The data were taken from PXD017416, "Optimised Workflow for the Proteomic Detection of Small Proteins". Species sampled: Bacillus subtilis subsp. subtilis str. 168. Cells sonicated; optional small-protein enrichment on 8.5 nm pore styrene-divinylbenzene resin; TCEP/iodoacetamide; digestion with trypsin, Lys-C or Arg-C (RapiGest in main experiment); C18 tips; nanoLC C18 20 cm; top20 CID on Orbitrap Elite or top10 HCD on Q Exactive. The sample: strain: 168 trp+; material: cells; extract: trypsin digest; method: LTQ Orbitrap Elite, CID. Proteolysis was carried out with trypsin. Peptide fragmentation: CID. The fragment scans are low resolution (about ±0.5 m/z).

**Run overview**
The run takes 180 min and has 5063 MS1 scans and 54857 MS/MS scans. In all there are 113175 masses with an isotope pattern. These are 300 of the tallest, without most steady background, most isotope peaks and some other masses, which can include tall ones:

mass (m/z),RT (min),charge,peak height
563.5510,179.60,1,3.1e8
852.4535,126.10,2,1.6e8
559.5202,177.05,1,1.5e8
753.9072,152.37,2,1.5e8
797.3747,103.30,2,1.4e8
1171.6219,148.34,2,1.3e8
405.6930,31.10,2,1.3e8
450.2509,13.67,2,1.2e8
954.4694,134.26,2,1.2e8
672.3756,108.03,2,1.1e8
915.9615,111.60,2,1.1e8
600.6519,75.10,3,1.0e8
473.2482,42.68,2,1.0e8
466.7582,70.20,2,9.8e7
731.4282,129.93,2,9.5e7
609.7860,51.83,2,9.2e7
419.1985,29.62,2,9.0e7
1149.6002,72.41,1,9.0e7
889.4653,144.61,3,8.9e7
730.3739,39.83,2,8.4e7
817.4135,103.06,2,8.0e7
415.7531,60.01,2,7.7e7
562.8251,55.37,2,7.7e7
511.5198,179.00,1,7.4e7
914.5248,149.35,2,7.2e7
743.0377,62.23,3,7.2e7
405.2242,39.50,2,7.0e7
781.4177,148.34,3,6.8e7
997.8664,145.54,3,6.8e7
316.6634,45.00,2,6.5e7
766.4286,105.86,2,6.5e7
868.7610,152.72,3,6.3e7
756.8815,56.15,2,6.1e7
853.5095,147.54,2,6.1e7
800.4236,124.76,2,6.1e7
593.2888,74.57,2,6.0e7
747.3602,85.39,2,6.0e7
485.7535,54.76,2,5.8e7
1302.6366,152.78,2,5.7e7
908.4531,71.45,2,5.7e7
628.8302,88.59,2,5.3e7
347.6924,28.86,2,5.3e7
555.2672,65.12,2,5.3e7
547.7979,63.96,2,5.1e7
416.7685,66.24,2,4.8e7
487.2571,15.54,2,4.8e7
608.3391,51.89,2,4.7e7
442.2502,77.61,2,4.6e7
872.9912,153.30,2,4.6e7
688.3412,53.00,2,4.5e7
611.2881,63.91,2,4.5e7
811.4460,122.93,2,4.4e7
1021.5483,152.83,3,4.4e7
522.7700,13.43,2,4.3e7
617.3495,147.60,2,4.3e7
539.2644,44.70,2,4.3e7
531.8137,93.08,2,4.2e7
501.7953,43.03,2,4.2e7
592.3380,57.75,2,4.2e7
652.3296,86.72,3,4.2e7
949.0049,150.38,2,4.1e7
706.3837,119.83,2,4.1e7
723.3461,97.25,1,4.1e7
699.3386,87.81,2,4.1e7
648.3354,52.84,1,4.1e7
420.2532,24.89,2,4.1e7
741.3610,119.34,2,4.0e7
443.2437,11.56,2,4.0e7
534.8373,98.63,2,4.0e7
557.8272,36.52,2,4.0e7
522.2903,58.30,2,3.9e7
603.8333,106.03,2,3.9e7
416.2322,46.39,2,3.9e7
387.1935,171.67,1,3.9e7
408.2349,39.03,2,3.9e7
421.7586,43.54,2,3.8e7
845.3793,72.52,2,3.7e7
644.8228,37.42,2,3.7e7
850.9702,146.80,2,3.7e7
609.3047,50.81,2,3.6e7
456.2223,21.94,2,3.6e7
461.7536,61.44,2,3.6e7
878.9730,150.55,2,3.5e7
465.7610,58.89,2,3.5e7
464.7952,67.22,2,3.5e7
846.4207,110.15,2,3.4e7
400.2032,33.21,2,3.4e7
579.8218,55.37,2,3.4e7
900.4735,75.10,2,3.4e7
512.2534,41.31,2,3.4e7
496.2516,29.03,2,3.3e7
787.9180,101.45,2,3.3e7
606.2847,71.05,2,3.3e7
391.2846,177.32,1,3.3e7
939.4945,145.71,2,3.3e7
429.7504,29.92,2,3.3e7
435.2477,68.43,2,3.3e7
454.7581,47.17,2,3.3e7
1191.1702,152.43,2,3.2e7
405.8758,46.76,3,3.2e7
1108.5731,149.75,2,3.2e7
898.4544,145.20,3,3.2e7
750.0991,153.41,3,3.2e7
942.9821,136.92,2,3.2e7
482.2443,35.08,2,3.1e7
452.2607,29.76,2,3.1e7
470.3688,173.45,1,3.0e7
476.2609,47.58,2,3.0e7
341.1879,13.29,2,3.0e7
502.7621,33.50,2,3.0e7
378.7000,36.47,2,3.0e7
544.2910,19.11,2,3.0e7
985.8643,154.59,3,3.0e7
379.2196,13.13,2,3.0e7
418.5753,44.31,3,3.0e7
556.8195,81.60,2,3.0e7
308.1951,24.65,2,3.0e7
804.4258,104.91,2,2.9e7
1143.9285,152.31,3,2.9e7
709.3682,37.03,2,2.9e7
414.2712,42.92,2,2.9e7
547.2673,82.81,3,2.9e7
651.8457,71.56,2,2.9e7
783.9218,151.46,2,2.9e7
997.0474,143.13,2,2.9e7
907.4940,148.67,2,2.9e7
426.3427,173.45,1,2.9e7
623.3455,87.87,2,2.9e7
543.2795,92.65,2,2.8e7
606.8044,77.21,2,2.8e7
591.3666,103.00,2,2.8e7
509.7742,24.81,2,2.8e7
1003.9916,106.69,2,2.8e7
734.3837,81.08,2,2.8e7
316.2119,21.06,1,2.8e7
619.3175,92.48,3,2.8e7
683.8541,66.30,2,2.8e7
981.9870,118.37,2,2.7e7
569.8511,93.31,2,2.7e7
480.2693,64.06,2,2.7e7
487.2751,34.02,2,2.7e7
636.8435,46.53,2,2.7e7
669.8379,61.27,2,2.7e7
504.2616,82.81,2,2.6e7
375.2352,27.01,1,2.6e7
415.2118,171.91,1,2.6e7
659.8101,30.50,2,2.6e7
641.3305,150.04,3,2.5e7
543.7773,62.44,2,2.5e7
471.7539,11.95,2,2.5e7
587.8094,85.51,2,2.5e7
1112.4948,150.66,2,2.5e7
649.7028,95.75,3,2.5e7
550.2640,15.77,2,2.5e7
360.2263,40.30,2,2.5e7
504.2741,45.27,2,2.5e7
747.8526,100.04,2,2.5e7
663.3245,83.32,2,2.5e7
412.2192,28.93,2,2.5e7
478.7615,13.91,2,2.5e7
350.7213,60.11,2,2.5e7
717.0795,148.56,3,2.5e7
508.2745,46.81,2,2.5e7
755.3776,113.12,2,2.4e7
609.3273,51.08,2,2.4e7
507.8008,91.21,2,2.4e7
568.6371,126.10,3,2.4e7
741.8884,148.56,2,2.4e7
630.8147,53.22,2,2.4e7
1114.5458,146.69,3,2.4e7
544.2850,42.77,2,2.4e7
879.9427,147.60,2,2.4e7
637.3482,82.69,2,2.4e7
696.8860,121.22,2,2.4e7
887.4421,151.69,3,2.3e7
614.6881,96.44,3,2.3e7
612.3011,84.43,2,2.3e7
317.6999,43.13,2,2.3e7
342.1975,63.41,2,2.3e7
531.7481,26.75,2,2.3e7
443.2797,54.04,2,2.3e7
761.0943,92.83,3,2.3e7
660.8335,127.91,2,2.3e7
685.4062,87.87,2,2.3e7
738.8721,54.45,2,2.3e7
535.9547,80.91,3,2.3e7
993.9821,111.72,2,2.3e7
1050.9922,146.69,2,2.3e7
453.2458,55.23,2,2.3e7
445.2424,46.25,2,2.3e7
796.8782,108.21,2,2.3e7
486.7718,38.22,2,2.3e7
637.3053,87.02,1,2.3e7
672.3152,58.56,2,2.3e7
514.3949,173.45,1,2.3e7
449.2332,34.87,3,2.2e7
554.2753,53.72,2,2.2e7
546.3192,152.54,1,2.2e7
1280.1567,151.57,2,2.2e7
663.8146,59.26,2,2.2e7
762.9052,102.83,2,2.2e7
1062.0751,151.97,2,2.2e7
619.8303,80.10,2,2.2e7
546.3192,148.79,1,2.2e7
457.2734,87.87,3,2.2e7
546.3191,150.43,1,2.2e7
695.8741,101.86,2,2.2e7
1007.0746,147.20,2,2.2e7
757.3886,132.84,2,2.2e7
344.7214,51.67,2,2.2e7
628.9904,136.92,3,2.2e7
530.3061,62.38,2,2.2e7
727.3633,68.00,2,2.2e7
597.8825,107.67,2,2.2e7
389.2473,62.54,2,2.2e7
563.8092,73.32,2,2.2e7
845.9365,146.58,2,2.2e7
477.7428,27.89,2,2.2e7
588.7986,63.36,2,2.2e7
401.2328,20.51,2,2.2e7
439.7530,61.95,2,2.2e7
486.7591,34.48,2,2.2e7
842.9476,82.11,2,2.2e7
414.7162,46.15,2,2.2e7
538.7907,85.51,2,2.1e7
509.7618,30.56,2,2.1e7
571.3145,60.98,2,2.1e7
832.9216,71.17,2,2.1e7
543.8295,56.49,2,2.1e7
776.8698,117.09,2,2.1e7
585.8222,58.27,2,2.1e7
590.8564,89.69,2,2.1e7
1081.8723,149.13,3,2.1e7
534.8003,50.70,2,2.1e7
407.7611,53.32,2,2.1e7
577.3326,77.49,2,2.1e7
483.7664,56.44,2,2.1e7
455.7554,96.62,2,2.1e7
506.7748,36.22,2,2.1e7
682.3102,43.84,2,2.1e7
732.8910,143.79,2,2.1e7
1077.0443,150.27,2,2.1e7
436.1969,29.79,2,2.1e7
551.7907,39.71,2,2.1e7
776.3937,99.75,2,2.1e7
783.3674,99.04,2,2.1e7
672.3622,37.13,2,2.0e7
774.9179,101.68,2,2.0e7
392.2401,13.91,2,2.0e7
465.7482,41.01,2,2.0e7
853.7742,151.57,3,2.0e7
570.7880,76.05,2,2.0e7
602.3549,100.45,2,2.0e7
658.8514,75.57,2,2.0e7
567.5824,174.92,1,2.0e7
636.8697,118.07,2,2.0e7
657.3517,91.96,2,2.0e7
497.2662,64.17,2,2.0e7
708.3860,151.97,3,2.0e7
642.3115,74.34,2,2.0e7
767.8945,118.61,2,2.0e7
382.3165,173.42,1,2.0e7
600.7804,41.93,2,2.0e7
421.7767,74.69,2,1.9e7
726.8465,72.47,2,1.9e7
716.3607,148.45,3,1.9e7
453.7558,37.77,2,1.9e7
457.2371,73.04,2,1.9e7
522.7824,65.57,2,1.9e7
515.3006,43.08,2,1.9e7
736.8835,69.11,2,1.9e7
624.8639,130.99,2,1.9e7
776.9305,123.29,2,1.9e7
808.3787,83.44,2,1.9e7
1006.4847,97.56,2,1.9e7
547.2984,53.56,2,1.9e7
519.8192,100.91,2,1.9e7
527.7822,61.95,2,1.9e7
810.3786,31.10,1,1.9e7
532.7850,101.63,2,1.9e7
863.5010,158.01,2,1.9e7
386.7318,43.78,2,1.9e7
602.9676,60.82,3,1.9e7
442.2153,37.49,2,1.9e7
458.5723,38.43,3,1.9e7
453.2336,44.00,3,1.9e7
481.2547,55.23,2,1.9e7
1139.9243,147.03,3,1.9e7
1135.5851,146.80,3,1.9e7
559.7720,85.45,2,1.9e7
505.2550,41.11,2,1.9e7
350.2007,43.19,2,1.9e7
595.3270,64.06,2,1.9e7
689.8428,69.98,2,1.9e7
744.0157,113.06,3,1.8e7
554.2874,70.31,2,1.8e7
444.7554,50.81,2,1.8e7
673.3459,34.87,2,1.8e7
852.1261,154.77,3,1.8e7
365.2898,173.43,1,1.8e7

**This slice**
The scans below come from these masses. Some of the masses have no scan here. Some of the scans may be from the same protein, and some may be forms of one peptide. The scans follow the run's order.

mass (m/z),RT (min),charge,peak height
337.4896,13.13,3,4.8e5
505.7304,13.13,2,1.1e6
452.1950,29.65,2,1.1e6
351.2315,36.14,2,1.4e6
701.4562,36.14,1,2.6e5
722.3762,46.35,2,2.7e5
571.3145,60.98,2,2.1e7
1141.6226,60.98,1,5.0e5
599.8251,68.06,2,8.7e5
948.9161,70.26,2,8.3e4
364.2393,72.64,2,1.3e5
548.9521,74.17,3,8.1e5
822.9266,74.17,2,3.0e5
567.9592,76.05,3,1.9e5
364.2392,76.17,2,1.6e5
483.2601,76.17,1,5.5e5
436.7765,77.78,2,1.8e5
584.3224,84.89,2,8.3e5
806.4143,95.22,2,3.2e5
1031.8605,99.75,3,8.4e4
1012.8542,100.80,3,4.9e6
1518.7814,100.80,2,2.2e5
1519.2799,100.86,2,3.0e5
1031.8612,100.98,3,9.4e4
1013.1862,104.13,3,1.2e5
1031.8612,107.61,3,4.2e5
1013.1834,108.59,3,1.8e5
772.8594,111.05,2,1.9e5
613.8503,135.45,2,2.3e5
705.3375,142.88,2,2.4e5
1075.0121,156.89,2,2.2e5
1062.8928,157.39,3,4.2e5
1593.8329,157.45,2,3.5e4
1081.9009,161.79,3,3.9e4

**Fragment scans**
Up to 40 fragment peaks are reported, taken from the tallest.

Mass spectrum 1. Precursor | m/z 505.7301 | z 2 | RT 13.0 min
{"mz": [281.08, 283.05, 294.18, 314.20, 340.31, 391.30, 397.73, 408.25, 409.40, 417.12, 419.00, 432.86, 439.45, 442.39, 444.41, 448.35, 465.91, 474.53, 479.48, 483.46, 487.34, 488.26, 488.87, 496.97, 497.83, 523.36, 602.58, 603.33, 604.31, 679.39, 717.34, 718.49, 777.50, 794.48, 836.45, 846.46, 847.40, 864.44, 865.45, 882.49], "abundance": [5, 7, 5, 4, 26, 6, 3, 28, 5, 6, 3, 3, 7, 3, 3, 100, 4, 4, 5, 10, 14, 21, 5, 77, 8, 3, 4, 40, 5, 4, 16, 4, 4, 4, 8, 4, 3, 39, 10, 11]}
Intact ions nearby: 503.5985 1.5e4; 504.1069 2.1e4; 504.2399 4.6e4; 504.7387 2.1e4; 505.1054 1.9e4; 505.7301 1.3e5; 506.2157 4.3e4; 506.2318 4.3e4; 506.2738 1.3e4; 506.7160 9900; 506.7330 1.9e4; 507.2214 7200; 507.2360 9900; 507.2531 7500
Best hit: DTDRDNFK (confidence 99%)
Fragment ions: y7²⁺ (448.35) | precursor-H2O²⁺ (496.97) | b5 (603.33) | b7 (864.44) | y3 (408.25) | y5²⁺ (340.31) | b4 (488.26) | b6 (717.34) | b7 13C (865.45) | a7 (836.45) | y3-NH3 (391.30) | y2 (294.18) | y3 13C (409.40) | b5 13C (604.31) | b6 13C (718.49) | y5 (679.39) | b7-H2O (846.46) | b3-H2O (314.20) | y6-NH3 (777.50) | y6 (794.48) | y4 (523.36) | y6²⁺ (397.73)

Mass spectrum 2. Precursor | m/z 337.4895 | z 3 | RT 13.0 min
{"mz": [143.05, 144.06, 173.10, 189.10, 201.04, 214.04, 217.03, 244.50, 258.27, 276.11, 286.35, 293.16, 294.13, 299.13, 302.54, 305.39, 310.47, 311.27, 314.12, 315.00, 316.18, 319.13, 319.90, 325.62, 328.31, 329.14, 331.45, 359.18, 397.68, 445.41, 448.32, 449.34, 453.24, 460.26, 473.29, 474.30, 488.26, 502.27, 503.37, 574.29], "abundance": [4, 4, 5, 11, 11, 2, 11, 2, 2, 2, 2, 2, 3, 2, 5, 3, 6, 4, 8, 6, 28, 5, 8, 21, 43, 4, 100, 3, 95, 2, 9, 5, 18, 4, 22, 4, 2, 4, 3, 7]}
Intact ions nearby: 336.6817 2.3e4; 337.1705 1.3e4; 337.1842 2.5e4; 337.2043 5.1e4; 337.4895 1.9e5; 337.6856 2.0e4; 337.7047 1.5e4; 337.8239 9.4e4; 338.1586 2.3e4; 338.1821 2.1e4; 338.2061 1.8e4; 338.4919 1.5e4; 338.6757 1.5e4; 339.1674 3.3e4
Same neutral mass as scan 1, at another charge and at about the same time. Recurring here: that scan's b4, y2, y6²⁺ and y7²⁺.
Best hit: DTDRDNFK (confidence 98%)
Fragment ions: y6²⁺ (397.68) | b2 (217.03) | a2 (189.10) | y7²⁺ (448.32) | b3-H2O (314.12) | b6²⁺ (359.18) | y2 (294.13) | b4 (488.26) | y2-H2O (276.11)

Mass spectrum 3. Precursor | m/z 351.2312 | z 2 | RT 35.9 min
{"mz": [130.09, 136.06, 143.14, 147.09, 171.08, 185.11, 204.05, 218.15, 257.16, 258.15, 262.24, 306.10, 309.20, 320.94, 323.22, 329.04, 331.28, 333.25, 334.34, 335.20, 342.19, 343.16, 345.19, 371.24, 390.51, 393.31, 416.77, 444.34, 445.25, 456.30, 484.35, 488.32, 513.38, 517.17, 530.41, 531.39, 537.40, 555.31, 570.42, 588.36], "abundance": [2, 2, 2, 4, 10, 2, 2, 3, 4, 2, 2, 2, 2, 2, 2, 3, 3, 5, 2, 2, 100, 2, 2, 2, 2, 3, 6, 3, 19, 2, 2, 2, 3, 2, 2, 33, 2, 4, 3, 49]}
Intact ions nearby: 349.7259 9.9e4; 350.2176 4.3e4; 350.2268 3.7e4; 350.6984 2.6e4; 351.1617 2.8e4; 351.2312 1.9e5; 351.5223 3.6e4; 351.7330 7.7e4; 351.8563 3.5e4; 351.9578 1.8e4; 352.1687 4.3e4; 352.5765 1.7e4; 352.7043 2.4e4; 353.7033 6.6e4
Best hit: LGSLIAK (confidence 99%)
Fragment ions: precursor-H2O²⁺ (342.19) | y6 (588.36) | y5 (531.39) | b2 (171.08) | y1 (147.09) | b6 (555.31) | y6-H2O (570.42) | y3 (331.28) | y4 (444.34) | y2 (218.15) | y5-H2O (513.38) | a2 (143.14) | y1-NH3 (130.09)

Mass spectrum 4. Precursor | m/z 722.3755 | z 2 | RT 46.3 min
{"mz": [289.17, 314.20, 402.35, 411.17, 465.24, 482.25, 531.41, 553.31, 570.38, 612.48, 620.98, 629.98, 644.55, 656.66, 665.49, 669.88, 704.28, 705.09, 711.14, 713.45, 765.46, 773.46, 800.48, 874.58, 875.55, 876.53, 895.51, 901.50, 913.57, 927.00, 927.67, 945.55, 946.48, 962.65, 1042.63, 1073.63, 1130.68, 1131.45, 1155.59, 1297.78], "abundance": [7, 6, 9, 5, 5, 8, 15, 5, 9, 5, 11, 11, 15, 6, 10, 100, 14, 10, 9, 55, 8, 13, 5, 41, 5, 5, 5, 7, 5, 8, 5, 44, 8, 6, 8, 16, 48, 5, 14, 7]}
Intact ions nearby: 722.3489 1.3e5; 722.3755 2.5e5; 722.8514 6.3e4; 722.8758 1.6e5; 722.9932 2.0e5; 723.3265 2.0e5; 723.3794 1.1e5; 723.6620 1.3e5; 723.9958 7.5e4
Best hit: GGAQGQATEIEIAAK (confidence 99%)
Fragment ions: precursor-H2O²⁺ (713.45) | y11 (1130.68) | y9 (945.55) | y8 (874.58) | y10 (1073.63) | y5 (531.41) | y6 (644.55) | b12 (1155.59) | y7 (773.46) | y12²⁺ (629.98) | y12-H2O²⁺ (620.98) | y13²⁺ (665.49) | y4 (402.35) | b7 (570.38) | y9 13C (946.48) | b6-NH3 (482.25) | b11 (1042.63) | b14 (1297.78) | y3 (289.17) | b4 (314.20) | y8 13C (875.55) | y9-H2O (927.67) | b9 (800.48) | b7-NH3 (553.31) | b10 (913.57) | b10-H2O (895.51)

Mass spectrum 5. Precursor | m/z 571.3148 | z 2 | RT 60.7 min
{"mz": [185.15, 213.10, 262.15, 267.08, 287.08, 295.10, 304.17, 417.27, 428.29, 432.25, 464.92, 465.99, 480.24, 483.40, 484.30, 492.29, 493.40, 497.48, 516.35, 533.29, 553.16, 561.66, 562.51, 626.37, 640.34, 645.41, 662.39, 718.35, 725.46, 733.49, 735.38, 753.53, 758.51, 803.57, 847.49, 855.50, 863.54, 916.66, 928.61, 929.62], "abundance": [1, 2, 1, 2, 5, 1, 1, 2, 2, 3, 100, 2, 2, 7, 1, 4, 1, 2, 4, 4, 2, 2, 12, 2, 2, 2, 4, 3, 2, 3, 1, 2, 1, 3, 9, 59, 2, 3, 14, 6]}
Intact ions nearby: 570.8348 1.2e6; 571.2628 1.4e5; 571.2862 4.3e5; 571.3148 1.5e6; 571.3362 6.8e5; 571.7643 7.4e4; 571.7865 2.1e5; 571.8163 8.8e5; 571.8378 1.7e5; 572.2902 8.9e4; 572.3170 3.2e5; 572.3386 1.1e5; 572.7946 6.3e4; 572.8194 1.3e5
Best hit: TGQPLEVIER (confidence 99%)
Fragment ions: y7 (855.50) | precursor-H2O²⁺ (562.51) | y8-H2O²⁺ (483.40) | y8²⁺ (492.29) | y4 (516.35) | b5-NH3 (480.24) | y5 (645.41) | y3 (417.27) | y7²⁺ (428.29) | b6 (626.37) | b7 (725.46) | y2 (304.17)

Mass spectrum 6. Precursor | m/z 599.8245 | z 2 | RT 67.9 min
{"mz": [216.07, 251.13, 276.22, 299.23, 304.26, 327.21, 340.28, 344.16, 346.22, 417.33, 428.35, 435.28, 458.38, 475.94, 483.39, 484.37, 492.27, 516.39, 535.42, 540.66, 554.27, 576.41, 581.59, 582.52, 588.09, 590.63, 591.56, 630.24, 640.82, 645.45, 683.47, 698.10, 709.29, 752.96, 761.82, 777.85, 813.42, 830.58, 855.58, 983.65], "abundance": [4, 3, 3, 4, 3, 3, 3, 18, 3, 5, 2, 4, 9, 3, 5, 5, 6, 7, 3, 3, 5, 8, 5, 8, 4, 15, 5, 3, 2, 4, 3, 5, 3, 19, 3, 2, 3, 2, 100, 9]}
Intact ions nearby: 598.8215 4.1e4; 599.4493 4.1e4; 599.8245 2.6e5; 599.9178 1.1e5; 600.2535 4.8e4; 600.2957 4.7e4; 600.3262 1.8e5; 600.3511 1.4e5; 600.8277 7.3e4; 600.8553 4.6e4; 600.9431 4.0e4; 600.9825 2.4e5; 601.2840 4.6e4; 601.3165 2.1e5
Compared with scan 5, the neutral mass is about 57.02 Da heavier. Shared peaks include that scan's y2, y3, y4, y5, y7 and y7²⁺. Shifted by that mass: that scan's b6 to 683.47.
Best hit: (+57.02)-TGQPLEVIER (confidence 70%); alternatively something unlisted (confidence 30%)
Fragment ions: y7 (855.58) | b3 (344.16) | precursor-H2O²⁺ (590.63) | y8 (983.65) | y4 (516.39) | y3 (417.33) | b5 (554.27) | y5 (645.45) | b2 (216.07) | b3-NH3 (327.21) | y2 (304.26) | b6 (683.47) | y7²⁺ (428.35)

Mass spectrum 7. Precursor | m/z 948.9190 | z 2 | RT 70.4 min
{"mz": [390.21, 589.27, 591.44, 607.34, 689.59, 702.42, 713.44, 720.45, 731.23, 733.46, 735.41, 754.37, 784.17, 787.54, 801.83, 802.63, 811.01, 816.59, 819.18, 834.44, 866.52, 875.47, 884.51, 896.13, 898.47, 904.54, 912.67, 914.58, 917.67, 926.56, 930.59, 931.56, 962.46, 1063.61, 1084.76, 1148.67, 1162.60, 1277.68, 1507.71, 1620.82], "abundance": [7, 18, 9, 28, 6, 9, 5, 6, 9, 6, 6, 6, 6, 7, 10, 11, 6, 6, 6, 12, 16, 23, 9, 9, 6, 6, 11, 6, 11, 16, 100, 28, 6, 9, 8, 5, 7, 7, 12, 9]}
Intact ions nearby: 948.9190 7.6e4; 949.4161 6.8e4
Best hit: TPDYEEVKGEETELEE (confidence 99%)
Fragment ions: b15²⁺ (875.47) | b5-NH3 (589.27) | b15-H2O²⁺ (866.52) | b7 (834.44) | b13 (1507.71) | y9 (1063.61) | b14 (1620.82) | b11 (1277.68) | y3 (390.21) | y10 (1162.60) | b13²⁺ (754.37) | b14²⁺ (811.01) | b8 (962.46) | b6 (735.41) | b7-H2O (816.59) | y15²⁺ (898.47) | b10 (1148.67)

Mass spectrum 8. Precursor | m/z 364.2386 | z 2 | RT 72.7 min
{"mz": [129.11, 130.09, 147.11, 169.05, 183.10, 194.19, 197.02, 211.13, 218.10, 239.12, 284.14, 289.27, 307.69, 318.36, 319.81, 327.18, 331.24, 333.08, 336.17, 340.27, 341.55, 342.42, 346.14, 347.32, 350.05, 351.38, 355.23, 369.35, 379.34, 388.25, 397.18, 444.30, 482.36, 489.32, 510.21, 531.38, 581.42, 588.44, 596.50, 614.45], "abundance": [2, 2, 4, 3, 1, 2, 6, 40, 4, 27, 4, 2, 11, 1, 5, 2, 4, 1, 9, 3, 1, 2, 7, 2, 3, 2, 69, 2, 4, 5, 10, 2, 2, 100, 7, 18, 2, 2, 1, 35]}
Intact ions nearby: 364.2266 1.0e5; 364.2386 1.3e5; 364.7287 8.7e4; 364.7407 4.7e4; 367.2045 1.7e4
Best hit: (+26.02)-LGSLIAK (confidence 30%); alternatively something unlisted (confidence 70%)
Fragment ions: precursor-H2O²⁺ (355.23) | y5 (531.38) | b4 (397.18) | b5 (510.21) | b2 (197.02) | y2 (218.10) | b3 (284.14) | y3 (331.24) | b4-H2O (379.34) | y1 (147.11) | a2 (169.05) | y1-H2O (129.11) | y6 (588.44) | y4 (444.30)

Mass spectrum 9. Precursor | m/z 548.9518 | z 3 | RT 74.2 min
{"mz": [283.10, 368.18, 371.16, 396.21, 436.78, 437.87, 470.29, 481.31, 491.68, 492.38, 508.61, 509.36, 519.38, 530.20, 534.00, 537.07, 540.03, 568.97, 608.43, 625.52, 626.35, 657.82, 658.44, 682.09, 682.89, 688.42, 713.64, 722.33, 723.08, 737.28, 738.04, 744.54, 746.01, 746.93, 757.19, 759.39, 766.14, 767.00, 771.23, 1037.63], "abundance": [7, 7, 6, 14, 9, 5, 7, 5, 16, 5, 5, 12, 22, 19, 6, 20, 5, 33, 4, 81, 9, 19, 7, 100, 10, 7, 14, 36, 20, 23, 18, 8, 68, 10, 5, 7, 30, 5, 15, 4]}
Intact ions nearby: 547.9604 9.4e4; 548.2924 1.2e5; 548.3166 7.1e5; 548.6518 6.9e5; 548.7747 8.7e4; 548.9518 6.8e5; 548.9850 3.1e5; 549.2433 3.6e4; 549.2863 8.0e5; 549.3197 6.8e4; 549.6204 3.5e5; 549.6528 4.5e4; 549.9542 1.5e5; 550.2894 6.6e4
Best hit: GPQIIVYDASMVSHK (confidence 99%)
Fragment ions: y12²⁺ (682.09) | y11²⁺ (625.52) | y13²⁺ (746.01) | y10²⁺ (568.97) | y9²⁺ (519.38) | y14³⁺ (530.20) | b7 (771.23) | b4 (396.21) | b5 (509.36) | b3 (283.10) | y6 (688.42) | y4 (470.29) | a4 (368.18) | y7 (759.39) | y3 (371.16) | b5-NH3 (492.38) | a5 (481.31) | b6 (608.43) | y9 (1037.63)

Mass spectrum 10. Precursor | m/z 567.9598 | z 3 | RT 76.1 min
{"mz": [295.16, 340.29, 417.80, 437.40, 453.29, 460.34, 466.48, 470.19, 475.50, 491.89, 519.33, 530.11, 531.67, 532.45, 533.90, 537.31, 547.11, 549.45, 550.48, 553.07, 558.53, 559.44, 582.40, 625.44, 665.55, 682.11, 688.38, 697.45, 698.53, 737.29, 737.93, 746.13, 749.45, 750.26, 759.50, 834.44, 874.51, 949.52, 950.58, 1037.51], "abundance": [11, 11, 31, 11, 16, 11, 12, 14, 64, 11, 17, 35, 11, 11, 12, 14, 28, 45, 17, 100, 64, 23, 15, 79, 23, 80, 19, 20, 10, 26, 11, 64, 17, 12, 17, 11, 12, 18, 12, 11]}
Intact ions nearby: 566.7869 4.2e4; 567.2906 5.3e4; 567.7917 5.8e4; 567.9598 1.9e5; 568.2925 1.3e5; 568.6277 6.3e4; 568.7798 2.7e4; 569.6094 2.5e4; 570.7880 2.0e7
Against scan 9, this peptide measures about 57.02 Da heavier. Recurring here: scan 9's y6, y7, y9, y9²⁺, y11²⁺, y12²⁺, y13²⁺ and y14³⁺. Moved by the same mass: that scan's b3 to 340.29, b4 to 453.29, b6 to 665.55.
Best hit: (+57.02)-GPQIIVYDASMVSHK (confidence 65%); alternatively something unlisted (confidence 35%)
Fragment ions: y12²⁺ (682.11) | y11²⁺ (625.44) | y13²⁺ (746.13) | y14³⁺ (530.11) | b6 (665.55) | y6 (688.38) | y9²⁺ (519.33) | y7 (759.50) | b4 (453.29) | y4 (470.19) | y8 (874.51) | b3 (340.29) | y9 (1037.51)

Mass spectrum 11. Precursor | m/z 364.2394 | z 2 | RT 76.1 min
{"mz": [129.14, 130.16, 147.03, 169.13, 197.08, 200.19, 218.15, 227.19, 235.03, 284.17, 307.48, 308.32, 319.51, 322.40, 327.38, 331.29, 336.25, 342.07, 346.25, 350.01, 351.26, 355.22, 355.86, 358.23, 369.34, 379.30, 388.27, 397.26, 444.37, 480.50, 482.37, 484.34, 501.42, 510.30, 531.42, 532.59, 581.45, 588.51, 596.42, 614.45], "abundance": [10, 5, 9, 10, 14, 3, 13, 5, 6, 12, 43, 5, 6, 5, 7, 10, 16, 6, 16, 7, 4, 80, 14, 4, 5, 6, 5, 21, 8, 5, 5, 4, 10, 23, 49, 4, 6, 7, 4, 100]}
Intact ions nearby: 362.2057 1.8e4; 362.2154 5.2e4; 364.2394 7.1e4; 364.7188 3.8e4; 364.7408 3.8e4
Best hit: (+26.02)-LGSLIAK (confidence 35%); alternatively something unlisted (confidence 65%)
Fragment ions: precursor-H2O²⁺ (355.22) | y5 (531.42) | b5 (510.30) | b4 (397.26) | b2 (197.08) | y2 (218.15) | b3 (284.17) | y1-H2O (129.14) | y3 (331.29) | a2 (169.13) | y1 (147.03) | y4 (444.37) | y6 (588.51) | b4-H2O (379.30) | b6 (581.45) | a5 (482.37) | y5 13C (532.59) | y2-H2O (200.19)

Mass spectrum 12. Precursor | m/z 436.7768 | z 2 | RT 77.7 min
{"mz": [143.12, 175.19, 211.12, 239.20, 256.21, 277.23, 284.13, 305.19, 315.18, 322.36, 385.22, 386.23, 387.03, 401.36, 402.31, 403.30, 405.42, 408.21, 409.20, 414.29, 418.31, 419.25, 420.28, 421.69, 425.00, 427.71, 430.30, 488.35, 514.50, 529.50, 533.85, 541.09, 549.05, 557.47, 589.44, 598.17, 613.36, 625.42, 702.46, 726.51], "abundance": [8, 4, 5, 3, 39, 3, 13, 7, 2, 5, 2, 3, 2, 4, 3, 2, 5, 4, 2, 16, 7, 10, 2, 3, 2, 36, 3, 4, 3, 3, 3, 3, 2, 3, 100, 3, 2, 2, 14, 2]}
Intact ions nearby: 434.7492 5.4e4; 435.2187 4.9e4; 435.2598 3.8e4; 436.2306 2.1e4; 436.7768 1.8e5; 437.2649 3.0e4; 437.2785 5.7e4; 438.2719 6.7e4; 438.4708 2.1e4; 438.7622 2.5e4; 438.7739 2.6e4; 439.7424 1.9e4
Best hit: (+57.02)-LITEVIK (confidence 85%); alternatively something unlisted (confidence 15%)
Fragment ions: y5 (589.44) | a2 (256.21) | precursor-H2O²⁺ (427.71) | y6 (702.46) | b2 (284.13) | a1 (143.12) | y4 (488.35) | b4 (514.50) | b5 (613.36) | b6 (726.51) | b3 (385.22)

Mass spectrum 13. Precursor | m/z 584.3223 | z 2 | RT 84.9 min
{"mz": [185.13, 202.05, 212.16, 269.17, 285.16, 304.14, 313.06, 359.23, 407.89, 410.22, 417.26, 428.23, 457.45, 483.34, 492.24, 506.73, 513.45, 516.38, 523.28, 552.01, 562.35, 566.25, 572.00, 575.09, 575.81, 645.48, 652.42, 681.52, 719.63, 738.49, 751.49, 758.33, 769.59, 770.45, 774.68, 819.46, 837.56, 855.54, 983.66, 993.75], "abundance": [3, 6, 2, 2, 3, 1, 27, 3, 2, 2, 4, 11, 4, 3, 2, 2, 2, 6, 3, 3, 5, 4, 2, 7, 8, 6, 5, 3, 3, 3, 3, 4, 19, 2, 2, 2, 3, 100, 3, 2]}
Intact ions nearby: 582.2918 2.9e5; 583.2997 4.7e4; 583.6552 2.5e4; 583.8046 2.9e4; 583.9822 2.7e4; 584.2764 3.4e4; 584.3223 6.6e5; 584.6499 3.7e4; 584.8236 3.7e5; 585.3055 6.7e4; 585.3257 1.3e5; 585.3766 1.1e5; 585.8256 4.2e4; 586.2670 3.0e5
Relative to scan 5, the neutral mass is about 26.02 Da heavier. Shared peaks include scan 5's y2, y3, y4, y5, y7 and y7²⁺. Moved by the same mass: scan 5's b6 to 652.42, b7 to 751.49.
Best hit: (+26.02)-TGQPLEVIER (confidence 90%)
Fragment ions: y7 (855.54) | b3 (313.06) | y7²⁺ (428.23) | y4 (516.38) | y5 (645.48) | b6 (652.42) | y3 (417.26) | y7-H2O (837.56) | b7 (751.49) | b5 (523.28) | b2 (185.13) | y8 (983.66) | a3 (285.16) | b4 (410.22) | y2 (304.14)

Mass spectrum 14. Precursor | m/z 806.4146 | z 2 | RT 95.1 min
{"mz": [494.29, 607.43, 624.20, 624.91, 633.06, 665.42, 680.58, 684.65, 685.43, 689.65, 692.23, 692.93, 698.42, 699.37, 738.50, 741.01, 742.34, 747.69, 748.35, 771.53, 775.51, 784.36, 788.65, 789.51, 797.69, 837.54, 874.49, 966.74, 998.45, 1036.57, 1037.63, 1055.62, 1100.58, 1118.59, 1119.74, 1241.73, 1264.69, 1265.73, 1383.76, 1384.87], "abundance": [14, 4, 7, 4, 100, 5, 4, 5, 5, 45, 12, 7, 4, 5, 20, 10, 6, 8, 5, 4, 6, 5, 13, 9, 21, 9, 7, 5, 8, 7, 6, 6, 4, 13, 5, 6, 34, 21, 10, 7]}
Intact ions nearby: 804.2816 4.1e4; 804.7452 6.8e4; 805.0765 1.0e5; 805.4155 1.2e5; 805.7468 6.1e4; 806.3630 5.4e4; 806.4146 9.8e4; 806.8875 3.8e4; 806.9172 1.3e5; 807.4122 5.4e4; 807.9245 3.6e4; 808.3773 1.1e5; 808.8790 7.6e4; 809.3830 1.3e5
Best hit: YALPNSEVMIHQPL (confidence 99%)
Fragment ions: y11²⁺ (633.06) | y12²⁺ (689.65) | y11 (1264.69) | y11 13C (1265.73) | precursor-H2O²⁺ (797.69) | y6 (738.50) | y4 (494.29) | b10 (1118.59) | b13²⁺ (741.01) | b12 (1383.76) | y7 (837.54) | y9-NH3 (1036.57) | b12 13C (1384.87) | b8 (874.49) | b7 (775.51) | y9-NH3 13C (1037.63) | b10 13C (1119.74) | b10-H2O (1100.58) | y5 (607.43)

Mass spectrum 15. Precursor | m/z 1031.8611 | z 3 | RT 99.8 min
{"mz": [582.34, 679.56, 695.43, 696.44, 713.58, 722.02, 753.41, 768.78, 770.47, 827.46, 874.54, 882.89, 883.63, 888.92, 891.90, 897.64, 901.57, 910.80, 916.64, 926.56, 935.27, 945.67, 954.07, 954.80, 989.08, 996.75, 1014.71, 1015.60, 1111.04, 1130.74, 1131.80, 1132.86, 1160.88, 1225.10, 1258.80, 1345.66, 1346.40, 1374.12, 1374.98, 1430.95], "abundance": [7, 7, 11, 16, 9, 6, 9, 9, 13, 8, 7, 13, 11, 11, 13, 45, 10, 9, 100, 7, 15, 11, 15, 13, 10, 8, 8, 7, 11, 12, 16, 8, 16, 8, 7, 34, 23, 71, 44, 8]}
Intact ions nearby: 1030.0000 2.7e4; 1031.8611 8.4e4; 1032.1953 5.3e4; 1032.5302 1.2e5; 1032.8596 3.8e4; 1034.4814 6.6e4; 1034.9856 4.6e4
Best hit: unidentified

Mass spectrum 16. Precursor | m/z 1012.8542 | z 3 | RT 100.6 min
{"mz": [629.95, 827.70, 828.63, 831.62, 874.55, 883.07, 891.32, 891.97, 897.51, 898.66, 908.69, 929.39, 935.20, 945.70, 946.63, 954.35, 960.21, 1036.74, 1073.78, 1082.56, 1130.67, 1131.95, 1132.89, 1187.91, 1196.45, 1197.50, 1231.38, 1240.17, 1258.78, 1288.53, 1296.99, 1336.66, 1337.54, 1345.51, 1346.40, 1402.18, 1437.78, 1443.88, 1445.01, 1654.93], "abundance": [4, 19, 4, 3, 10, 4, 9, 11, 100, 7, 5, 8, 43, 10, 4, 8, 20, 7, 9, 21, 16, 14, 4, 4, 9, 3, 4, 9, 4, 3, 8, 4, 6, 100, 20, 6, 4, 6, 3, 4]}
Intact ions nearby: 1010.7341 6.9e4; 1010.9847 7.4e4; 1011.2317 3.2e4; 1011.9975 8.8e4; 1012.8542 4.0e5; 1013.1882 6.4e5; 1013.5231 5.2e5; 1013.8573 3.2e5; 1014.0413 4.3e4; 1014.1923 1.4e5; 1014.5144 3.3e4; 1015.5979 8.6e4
Against scan 4, this peptide measures about 1592.80 Da heavier. Recurring here: scan 4's y9, y11 and y12²⁺.
Best hit: YALPNSEVMIHQPLGGAQGQATEIEIAAK (confidence 99%)
Fragment ions: y26²⁺ (1345.51) | y26³⁺ (897.51) | y27³⁺ (935.20) | y19²⁺ (960.21) | y17²⁺ (827.70) | y11 (1130.67) | y22²⁺ (1131.95) | y8 or b8 (874.55) | y9 (945.70) | y26-H2O³⁺ or y18²⁺ (891.32) | y23²⁺ (1196.45) | y25²⁺ (1296.99) | b18²⁺ (954.35) | y15 (1443.88) | y12 (1258.78) | y9 13C (946.63) | y12²⁺ (629.95) | y15 13C (1445.01)

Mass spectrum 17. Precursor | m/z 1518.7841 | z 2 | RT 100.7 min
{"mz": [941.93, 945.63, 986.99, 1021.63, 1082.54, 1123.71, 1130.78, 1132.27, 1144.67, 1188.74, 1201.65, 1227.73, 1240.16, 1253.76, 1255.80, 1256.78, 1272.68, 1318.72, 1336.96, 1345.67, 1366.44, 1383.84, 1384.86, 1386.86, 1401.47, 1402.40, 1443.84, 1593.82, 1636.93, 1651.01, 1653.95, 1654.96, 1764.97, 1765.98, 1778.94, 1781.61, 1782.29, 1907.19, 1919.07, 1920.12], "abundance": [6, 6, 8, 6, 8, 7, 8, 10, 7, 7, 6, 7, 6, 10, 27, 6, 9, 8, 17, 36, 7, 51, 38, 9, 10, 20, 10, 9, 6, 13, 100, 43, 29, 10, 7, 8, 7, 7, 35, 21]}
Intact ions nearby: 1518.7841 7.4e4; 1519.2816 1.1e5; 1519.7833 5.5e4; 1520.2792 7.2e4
Same neutral mass as scan 16, in a different charge state and at about the same time. Recurring here: scan 16's y9, y11, y15 and y26²⁺.
Best hit: YALPNSEVMIHQPLGGAQGQATEIEIAAK (confidence 90%)
Fragment ions: y17 (1653.95) | b12 (1383.84) | y17 13C (1654.96) | b12 13C (1384.86) | y26²⁺ (1345.67) | y19 (1919.07) | y18-NH3 (1764.97) | b11 (1255.80) | y19 13C (1920.12) | b15 (1651.01) | b24²⁺ (1253.76) | y15 (1443.84) | y18-NH3 13C (1765.98) | b14 (1593.82) | y14 (1386.86) | y11 (1130.78) | b18 (1907.19) | y18 (1782.29) | a11 (1227.73) | b17 (1778.94) | y17-NH3 (1636.93) | y9 (945.63) | b11 13C (1256.78)

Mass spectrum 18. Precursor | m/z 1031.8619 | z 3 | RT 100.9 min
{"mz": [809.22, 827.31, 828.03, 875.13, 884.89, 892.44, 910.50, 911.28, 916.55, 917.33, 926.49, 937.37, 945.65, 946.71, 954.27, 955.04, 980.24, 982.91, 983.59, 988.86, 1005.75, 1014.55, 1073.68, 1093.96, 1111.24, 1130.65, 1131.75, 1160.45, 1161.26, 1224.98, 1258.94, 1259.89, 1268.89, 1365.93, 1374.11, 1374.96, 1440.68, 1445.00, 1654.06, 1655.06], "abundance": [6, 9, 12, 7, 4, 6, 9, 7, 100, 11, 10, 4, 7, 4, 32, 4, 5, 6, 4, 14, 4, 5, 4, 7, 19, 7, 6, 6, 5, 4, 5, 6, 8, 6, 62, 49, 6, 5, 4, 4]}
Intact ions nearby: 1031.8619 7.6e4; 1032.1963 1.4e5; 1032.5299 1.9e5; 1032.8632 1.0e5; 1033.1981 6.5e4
Best hit: YALPNSEVMIH(+57.02)QPLGGAQGQATEIEIAAK (confidence 30%); alternatively something unlisted (confidence 70%)
Fragment ions: y26³⁺ (916.55) | y26²⁺ (1374.11) | y27³⁺ (954.27) | y19²⁺ (988.86) | y17²⁺ (827.31) | y11 (1130.65) | y9 (945.65) | y22²⁺ (1160.45) | y11 13C (1131.75) | b12 (1440.68) | y17 (1654.06) | y10 (1073.68) | y9 13C (946.71) | y17 13C (1655.06)

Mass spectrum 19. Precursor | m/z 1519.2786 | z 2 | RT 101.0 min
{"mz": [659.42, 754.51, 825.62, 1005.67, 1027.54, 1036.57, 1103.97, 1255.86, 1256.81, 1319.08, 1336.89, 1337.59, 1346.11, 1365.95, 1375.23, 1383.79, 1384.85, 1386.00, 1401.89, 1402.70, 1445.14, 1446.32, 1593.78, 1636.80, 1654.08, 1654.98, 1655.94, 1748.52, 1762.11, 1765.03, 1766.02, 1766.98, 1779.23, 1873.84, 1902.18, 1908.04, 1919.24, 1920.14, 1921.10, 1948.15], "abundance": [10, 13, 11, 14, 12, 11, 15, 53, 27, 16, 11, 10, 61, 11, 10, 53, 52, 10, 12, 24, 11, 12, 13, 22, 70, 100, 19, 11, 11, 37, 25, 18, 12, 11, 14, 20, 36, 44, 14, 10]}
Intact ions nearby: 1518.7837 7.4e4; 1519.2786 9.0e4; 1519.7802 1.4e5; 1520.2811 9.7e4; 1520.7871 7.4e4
Relative to scan 17, this peptide measures about 0.99 Da heavier. The peaks in common include scan 17's b11, b12, b14, b17 and y26²⁺.
Best hit: YALPNSEVMIHQPLGGAQ(+0.98)GQATEIEIAAK (confidence 60%); alternatively YALPNSEVMIHQPLGGAQGQATEIEIAAK with an M+1 precursor (confidence 25%); alternatively YALPNSEVMIHQPLGGAQGQ(+0.98)ATEIEIAAK (confidence 5%)
The extra dalton could be deamidation or an isotope peak.
Fragment ions for the first candidate: y17 (1654.98) | y26²⁺ (1346.11) | b11 (1255.86) | b12 (1383.79) | b12 13C (1384.85) | b11 13C (1256.81) | b18 (1908.04) | y17 13C (1655.94) | b25²⁺ (1319.08) | y19-H2O (1902.18) | b9 (1005.67) | b14 (1593.78) | b28²⁺ (1446.32) | b17 (1779.23) | b12-H2O (1365.95) | b17-NH3 (1762.11) | y26-H2O²⁺ (1336.89) | b19-NH3 (1948.15)

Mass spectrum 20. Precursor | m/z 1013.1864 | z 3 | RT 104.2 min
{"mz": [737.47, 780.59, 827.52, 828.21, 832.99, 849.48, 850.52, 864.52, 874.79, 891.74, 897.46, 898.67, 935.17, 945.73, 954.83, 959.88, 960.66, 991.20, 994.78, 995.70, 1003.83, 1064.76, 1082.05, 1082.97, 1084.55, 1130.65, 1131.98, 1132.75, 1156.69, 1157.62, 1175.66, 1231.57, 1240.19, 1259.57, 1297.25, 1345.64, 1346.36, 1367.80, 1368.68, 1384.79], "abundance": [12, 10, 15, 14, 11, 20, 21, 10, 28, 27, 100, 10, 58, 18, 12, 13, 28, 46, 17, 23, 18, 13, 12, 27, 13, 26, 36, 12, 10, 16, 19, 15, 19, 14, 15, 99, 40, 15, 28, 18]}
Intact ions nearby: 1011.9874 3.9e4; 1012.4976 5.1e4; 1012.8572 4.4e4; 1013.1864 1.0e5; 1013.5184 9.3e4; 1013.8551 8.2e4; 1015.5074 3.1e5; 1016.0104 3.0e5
Best hit: YALPN(+0.98)SEVMIHQPLGGAQGQATEIEIAAK (confidence 35%); alternatively YALPNSEVMIHQ(+0.98)PLGGAQGQATEIEIAAK (confidence 20%); alternatively YALPNSEVMIHQPLGGAQGQATEIEIAAK with an M+1 precursor (confidence 15%); alternatively YALPNSEVMIHQPLGGAQ(+0.98)GQATEIEIAAK (confidence 15%); alternatively something unlisted (confidence 15%)
Fragment ions for the first candidate: y26²⁺ (1345.64) | y22²⁺ (1131.98) | y8 (874.79) | y18²⁺ (891.74) | y11 (1130.65) | y9 (945.73) | b12 (1384.79) | y25²⁺ (1297.25) | y17²⁺ (827.52) | b12-NH3 (1367.80) | b18²⁺ (954.83)

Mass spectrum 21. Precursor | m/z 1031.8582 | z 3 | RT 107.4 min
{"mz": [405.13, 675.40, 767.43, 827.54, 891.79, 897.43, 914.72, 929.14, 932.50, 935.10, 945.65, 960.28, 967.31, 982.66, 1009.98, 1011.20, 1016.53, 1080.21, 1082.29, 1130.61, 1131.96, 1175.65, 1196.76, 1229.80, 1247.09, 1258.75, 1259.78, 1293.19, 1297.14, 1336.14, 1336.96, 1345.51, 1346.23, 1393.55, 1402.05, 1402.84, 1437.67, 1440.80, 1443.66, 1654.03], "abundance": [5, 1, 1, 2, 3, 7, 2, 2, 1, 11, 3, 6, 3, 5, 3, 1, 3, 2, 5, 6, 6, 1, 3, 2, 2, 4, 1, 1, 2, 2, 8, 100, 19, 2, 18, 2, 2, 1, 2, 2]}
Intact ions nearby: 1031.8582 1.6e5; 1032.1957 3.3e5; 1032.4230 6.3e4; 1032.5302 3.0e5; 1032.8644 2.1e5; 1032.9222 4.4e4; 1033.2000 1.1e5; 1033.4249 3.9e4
Compared with scan 17, this peptide measures about 57.00 Da heavier. The peaks in common include scan 17's y9, y11, y17 and y26²⁺. Moved by the same mass: scan 17's b12 to 1440.80.
Best hit: (+57.02)-YALPNSEVMIHQPLGGAQGQATEIEIAAK (confidence 85%); alternatively something unlisted (confidence 15%)
Fragment ions: y26²⁺ (1345.51) | b25²⁺ (1346.23) | y27²⁺ (1402.05) | y27³⁺ (935.10) | y26³⁺ (897.43) | y19²⁺ (960.28) | y22²⁺ (1131.96) | y11 (1130.61) | b18²⁺ (982.66) | y21²⁺ (1082.29) | b3 (405.13) | y12 (1258.75) | y9 (945.65) | y18²⁺ (891.79) | y20²⁺ (1016.53) | y17 (1654.03) | y17²⁺ (827.54) | b12 (1440.80) | b10 (1175.65) | y12 13C (1259.78)

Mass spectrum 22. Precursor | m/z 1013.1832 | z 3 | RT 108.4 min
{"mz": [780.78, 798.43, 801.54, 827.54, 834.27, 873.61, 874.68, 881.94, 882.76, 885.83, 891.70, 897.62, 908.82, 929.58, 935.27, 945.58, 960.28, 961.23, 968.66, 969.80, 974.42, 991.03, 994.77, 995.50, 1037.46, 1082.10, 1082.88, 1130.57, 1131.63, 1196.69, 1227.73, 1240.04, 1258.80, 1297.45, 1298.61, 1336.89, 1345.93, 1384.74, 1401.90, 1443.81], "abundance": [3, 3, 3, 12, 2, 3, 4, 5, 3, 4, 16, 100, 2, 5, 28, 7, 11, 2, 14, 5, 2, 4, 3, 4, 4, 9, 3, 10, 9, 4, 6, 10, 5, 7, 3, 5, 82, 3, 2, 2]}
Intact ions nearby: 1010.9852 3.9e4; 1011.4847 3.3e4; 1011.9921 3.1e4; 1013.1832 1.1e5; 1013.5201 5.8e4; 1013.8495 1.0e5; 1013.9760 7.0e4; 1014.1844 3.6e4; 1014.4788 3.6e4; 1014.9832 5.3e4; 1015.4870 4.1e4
Against scan 17, the neutral mass is about 0.97 Da heavier. The peaks in common include that scan's y9, y11, y15 and y26²⁺.
Best hit: YALPN(+0.98)SEVMIHQPLGGAQGQATEIEIAAK (confidence 80%); alternatively YALPNSEVMIHQ(+0.98)PLGGAQGQATEIEIAAK (confidence 10%)
The doubt is over which residue is modified.
Fragment ions for the first candidate: y26³⁺ (897.62) | y26²⁺ (1345.93) | y27³⁺ (935.27) | y18²⁺ (891.70) | y17²⁺ (827.54) | y19²⁺ (960.28) | y11 (1130.57) | y24²⁺ (1240.04) | y21²⁺ (1082.10) | y9 (945.58) | y25²⁺ (1297.45) | y12 (1258.80) | y8 (874.68) | b12 (1384.74) | y15 (1443.81)

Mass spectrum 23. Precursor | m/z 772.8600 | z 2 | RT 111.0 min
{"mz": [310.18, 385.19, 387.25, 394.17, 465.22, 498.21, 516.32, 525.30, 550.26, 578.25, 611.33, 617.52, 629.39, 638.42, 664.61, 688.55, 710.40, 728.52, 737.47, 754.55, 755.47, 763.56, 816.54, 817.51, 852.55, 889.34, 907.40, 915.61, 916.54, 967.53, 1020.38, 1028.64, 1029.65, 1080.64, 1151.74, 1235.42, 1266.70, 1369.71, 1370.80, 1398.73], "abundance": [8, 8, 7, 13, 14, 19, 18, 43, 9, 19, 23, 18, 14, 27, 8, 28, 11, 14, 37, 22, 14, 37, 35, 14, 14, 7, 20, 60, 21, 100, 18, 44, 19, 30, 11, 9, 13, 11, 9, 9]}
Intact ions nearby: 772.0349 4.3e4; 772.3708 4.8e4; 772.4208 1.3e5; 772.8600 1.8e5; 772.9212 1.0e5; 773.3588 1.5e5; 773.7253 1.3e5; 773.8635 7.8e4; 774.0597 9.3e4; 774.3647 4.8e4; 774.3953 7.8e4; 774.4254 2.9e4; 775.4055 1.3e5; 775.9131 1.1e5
Best hit: YDDAIDDVISQYK (confidence 99%)
Fragment ions: y8 (967.53) | y4 (525.30) | precursor-H2O²⁺ (763.56) | y6 (737.47) | y9 (1080.64) | y5 (638.42) | b8 (907.40) | b5 (578.25) | b9 (1020.38) | b4 (465.22) | y7 (852.55) | y11 (1266.70) | b3 (394.17) | y10 (1151.74) | b12 (1398.73) | a5 (550.26) | y2 (310.18) | b8-H2O (889.34)

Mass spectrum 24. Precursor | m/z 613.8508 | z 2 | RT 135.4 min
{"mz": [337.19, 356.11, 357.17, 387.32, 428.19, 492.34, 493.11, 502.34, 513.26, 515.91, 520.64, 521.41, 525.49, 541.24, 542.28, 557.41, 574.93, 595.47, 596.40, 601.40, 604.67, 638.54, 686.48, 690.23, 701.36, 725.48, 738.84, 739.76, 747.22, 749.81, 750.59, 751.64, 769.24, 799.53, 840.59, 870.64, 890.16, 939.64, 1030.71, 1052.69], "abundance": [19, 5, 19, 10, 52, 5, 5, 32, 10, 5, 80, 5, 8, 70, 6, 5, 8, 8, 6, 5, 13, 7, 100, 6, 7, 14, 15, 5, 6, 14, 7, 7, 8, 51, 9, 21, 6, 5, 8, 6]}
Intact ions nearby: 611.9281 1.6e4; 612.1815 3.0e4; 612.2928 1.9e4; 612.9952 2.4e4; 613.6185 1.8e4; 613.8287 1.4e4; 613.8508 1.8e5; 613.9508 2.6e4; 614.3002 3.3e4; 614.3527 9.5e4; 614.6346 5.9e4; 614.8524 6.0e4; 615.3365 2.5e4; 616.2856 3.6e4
Best hit: (+26.02)-IGC(+57.02)AIAIDVLR (confidence 85%); alternatively something unlisted (confidence 15%)
Fragment ions: y6 (686.48) | b5 (541.24) | b4 (428.19) | y7 (799.53) | y4 (502.34) | y8 (870.64) | b3 (357.17) | b7 (725.48) | precursor-H2O²⁺ (604.67) | a5 (513.26) | y3 (387.32) | b8 (840.59) | y9 (1030.71) | b5 13C (542.28) | b10 (1052.69) | b9 (939.64) | y9²⁺ (515.91)

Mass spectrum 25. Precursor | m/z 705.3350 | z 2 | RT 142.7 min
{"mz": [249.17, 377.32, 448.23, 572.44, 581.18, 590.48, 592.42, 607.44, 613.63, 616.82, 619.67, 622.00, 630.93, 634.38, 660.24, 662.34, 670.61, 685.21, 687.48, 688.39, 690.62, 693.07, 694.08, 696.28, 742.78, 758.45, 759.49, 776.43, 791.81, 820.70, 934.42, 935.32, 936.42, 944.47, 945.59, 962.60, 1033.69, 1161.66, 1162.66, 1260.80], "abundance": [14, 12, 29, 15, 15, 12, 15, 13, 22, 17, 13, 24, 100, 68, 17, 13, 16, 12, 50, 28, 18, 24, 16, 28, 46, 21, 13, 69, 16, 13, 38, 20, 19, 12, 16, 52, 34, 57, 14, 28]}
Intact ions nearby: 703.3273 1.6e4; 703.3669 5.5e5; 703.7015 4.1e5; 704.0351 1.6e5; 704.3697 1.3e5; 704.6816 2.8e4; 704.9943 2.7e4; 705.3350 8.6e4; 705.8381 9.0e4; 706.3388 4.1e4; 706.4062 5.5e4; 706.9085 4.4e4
Best hit: FQTVGGWWAQVM (confidence 99%)
Fragment ions: b7 (776.43) | y5 (634.38) | b10 (1161.66) | b8 (962.60) | y8 (934.42) | y9 (1033.69) | y4 (448.23) | b11 (1260.80) | precursor-H2O²⁺ (696.28) | b7-H2O (758.45) | y8 13C (935.32) | b8-NH3 (945.59) | b6-H2O (572.44) | b10 13C (1162.66) | y2 (249.17) | y6 (820.70) | b8-H2O (944.47) | y3 or b3 (377.32) | b6 (590.48)

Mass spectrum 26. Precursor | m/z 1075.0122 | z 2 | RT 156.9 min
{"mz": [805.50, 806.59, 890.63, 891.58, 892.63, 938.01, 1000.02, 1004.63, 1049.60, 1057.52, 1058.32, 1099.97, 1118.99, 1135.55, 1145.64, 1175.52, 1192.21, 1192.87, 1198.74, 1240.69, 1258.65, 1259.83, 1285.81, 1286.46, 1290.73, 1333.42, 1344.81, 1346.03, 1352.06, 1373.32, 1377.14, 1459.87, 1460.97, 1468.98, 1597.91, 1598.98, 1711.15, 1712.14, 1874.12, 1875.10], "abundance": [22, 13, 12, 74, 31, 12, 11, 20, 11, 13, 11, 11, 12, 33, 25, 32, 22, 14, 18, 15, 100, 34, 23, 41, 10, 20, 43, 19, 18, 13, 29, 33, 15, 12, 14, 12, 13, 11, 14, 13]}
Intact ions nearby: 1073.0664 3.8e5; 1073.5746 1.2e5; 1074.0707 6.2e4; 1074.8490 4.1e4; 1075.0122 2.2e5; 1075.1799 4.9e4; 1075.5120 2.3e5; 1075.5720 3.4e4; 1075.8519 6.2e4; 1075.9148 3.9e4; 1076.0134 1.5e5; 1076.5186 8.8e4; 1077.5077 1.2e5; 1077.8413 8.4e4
Best hit: FTFFFDPDQLPLELYEQ (confidence 99%)
Fragment ions: b10 (1258.65) | y7 (891.58) | y11 (1344.81) | b10 13C (1259.83) | y12 (1459.87) | y7 13C (892.63) | b9 (1145.64) | b6 (805.50) | y8 (1004.63) | b10-H2O (1240.69) | y12 13C (1460.97) | b13 (1597.91) | b15 (1874.12) | b15 13C (1875.10) | b6 13C (806.59) | b12 (1468.98) | b13 13C (1598.98)

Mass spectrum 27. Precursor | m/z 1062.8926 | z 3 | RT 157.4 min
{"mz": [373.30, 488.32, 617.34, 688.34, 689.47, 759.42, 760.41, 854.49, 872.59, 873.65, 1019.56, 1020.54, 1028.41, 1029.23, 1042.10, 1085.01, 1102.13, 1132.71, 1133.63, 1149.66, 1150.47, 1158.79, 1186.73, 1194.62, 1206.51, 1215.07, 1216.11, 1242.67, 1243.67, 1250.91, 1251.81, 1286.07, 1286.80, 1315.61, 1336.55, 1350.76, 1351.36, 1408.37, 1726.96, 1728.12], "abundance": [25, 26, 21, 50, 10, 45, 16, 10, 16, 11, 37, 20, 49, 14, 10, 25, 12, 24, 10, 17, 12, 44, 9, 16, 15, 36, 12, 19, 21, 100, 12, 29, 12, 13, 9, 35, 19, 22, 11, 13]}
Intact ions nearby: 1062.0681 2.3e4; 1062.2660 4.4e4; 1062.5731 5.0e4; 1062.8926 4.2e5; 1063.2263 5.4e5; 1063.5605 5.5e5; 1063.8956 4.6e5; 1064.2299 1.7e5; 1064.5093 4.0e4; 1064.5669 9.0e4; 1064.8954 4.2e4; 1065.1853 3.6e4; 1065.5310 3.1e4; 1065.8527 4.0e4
Best hit: IIMLGSAIDDNVANSIVSQLLFLAAEDPEK (confidence 90%)
Fragment ions: y6 (688.34) | b20²⁺ (1028.41) | y7 (759.42) | y9 (1019.56) | b23²⁺ (1215.07) | b25²⁺ (1286.07) | y4 (488.32) | y3 (373.30) | b21²⁺ (1085.01) | y10 (1132.71) | y5 (617.34) | y9 13C (1020.54) | b12 (1242.67) | y8 (872.59) | y7 13C (760.41) | y22²⁺ (1194.62) | b17 13C (1728.12) | y24²⁺ (1286.80) | b17 (1726.96) | y8 13C (873.65) | y6 13C (689.47) | y10 13C (1133.63) | y8-H2O (854.49)

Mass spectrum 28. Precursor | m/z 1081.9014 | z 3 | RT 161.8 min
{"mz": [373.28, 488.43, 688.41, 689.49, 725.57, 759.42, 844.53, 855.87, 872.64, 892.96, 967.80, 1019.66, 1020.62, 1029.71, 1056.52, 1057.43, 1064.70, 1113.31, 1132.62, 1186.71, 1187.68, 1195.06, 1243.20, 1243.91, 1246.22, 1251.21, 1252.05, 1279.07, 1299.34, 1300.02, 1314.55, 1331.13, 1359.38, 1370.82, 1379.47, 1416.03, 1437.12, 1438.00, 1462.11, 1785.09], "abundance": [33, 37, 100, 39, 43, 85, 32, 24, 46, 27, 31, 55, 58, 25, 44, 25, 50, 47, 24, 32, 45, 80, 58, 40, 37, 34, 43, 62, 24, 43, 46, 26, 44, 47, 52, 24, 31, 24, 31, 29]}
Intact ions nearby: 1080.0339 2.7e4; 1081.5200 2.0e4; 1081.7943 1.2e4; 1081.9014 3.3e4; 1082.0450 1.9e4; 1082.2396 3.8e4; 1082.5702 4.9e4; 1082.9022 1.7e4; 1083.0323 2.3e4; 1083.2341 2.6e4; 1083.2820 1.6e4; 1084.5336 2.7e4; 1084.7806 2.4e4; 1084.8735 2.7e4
Best hit: (+57.02)-IIMLGSAIDDNVANSIVSQLLFLAAEDPEK (confidence 25%); alternatively something unlisted (confidence 75%)
Fragment ions: y6 (688.41) | y7 (759.42) | y22²⁺ (1195.06) | b24²⁺ (1279.07) | b23²⁺ (1243.20) | y9 (1019.66) | b21²⁺ (1113.31) | b13 (1370.82) | b25²⁺ (1314.55) | y8 (872.64) | b20²⁺ (1056.52) | b7-H2O (725.57) | b12 (1300.02) | y6 13C (689.49) | y4 (488.43) | y23²⁺ (1251.21) | y3 (373.28) | b22²⁺ (1186.71) | b17²⁺ (892.96) | y10 (1132.62)

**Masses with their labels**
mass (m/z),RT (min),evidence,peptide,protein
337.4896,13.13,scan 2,DTDRDNFK,clpP
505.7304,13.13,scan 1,DTDRDNFK,clpP
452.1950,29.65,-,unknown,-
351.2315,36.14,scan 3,LGSLIAK,ysdC
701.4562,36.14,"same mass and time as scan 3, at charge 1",LGSLIAK,ysdC
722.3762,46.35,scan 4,GGAQGQATEIEIAAK,clpP
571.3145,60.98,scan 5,TGQPLEVIER,clpP
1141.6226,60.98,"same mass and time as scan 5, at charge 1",TGQPLEVIER,clpP
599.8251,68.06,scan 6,(+57.02)-TGQPLEVIER (uncertain),"clpP, if the peptide is right"
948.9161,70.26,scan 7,TPDYEEVKGEETELEE,yddJ
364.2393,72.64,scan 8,(+26.02)-LGSLIAK (only a guess),"ysdC, if the peptide is right"
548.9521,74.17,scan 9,GPQIIVYDASMVSHK,ysdC
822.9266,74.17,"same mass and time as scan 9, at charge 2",GPQIIVYDASMVSHK,ysdC
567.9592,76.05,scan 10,(+57.02)-GPQIIVYDASMVSHK (uncertain),"ysdC, if the peptide is right"
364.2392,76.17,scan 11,(+26.02)-LGSLIAK (only a guess),"ysdC, if the peptide is right"
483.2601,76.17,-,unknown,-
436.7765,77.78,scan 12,(+57.02)-LITEVIK,ysdC
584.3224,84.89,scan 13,(+26.02)-TGQPLEVIER,clpP
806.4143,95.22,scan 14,YALPNSEVMIHQPL,clpP
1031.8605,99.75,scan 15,unknown,-
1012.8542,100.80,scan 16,YALPNSEVMIHQPLGGAQGQATEIEIAAK,clpP
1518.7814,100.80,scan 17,YALPNSEVMIHQPLGGAQGQATEIEIAAK,clpP
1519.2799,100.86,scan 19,YALPNSEVMIHQPLGGAQ(+0.98)GQATEIEIAAK (uncertain),clpP
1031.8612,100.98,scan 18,YALPNSEVMIH(+57.02)QPLGGAQGQATEIEIAAK (only a guess),"clpP, if the peptide is right"
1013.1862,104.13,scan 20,YALPN(+0.98)SEVMIHQPLGGAQGQATEIEIAAK (modification uncertain),clpP
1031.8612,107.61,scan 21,(+57.02)-YALPNSEVMIHQPLGGAQGQATEIEIAAK,clpP
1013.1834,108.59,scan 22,YALPN(+0.98)SEVMIHQPLGGAQGQATEIEIAAK (site uncertain),clpP
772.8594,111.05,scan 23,YDDAIDDVISQYK,yddJ
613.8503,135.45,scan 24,(+26.02)-IGC(+57.02)AIAIDVLR,ysdC
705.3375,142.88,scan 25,FQTVGGWWAQVM,ysdC
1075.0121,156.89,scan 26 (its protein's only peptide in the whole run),FTFFFDPDQLPLELYEQ,ywkD (rests on one peptide)
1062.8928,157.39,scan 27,IIMLGSAIDDNVANSIVSQLLFLAAEDPEK,clpP
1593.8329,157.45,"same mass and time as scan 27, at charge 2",IIMLGSAIDDNVANSIVSQLLFLAAEDPEK,clpP
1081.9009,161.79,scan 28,(+57.02)-IIMLGSAIDDNVANSIVSQLLFLAAEDPEK (only a guess),"clpP, if the peptide is right"

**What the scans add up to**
- Scans 1, 2, 4, 5, 13, 14, 16, 17, 19, 20, 21, 22 and 27: 6 peptides of ATP-dependent Clp protease proteolytic subunit (clpP, P80244). These scans cover residues 29-58, 113-141 and 158-175 of its 197 residues. Scans 6, 18 and 28 may belong here too.
- Scans 3, 9, 12, 24 and 25: 5 peptides of Putative aminopeptidase YsdC (ysdC, P94521). These scans cover residues 47-53, 87-98, 185-195, 259-273 and 342-348 of its 361 residues. Scans 8, 10 and 11 may belong here too.
- Scans 7 and 23: 2 peptides of Uncharacterized protein YddJ (yddJ, P96647). These scans cover residues 24-36 and 111-126 of its 126 residues.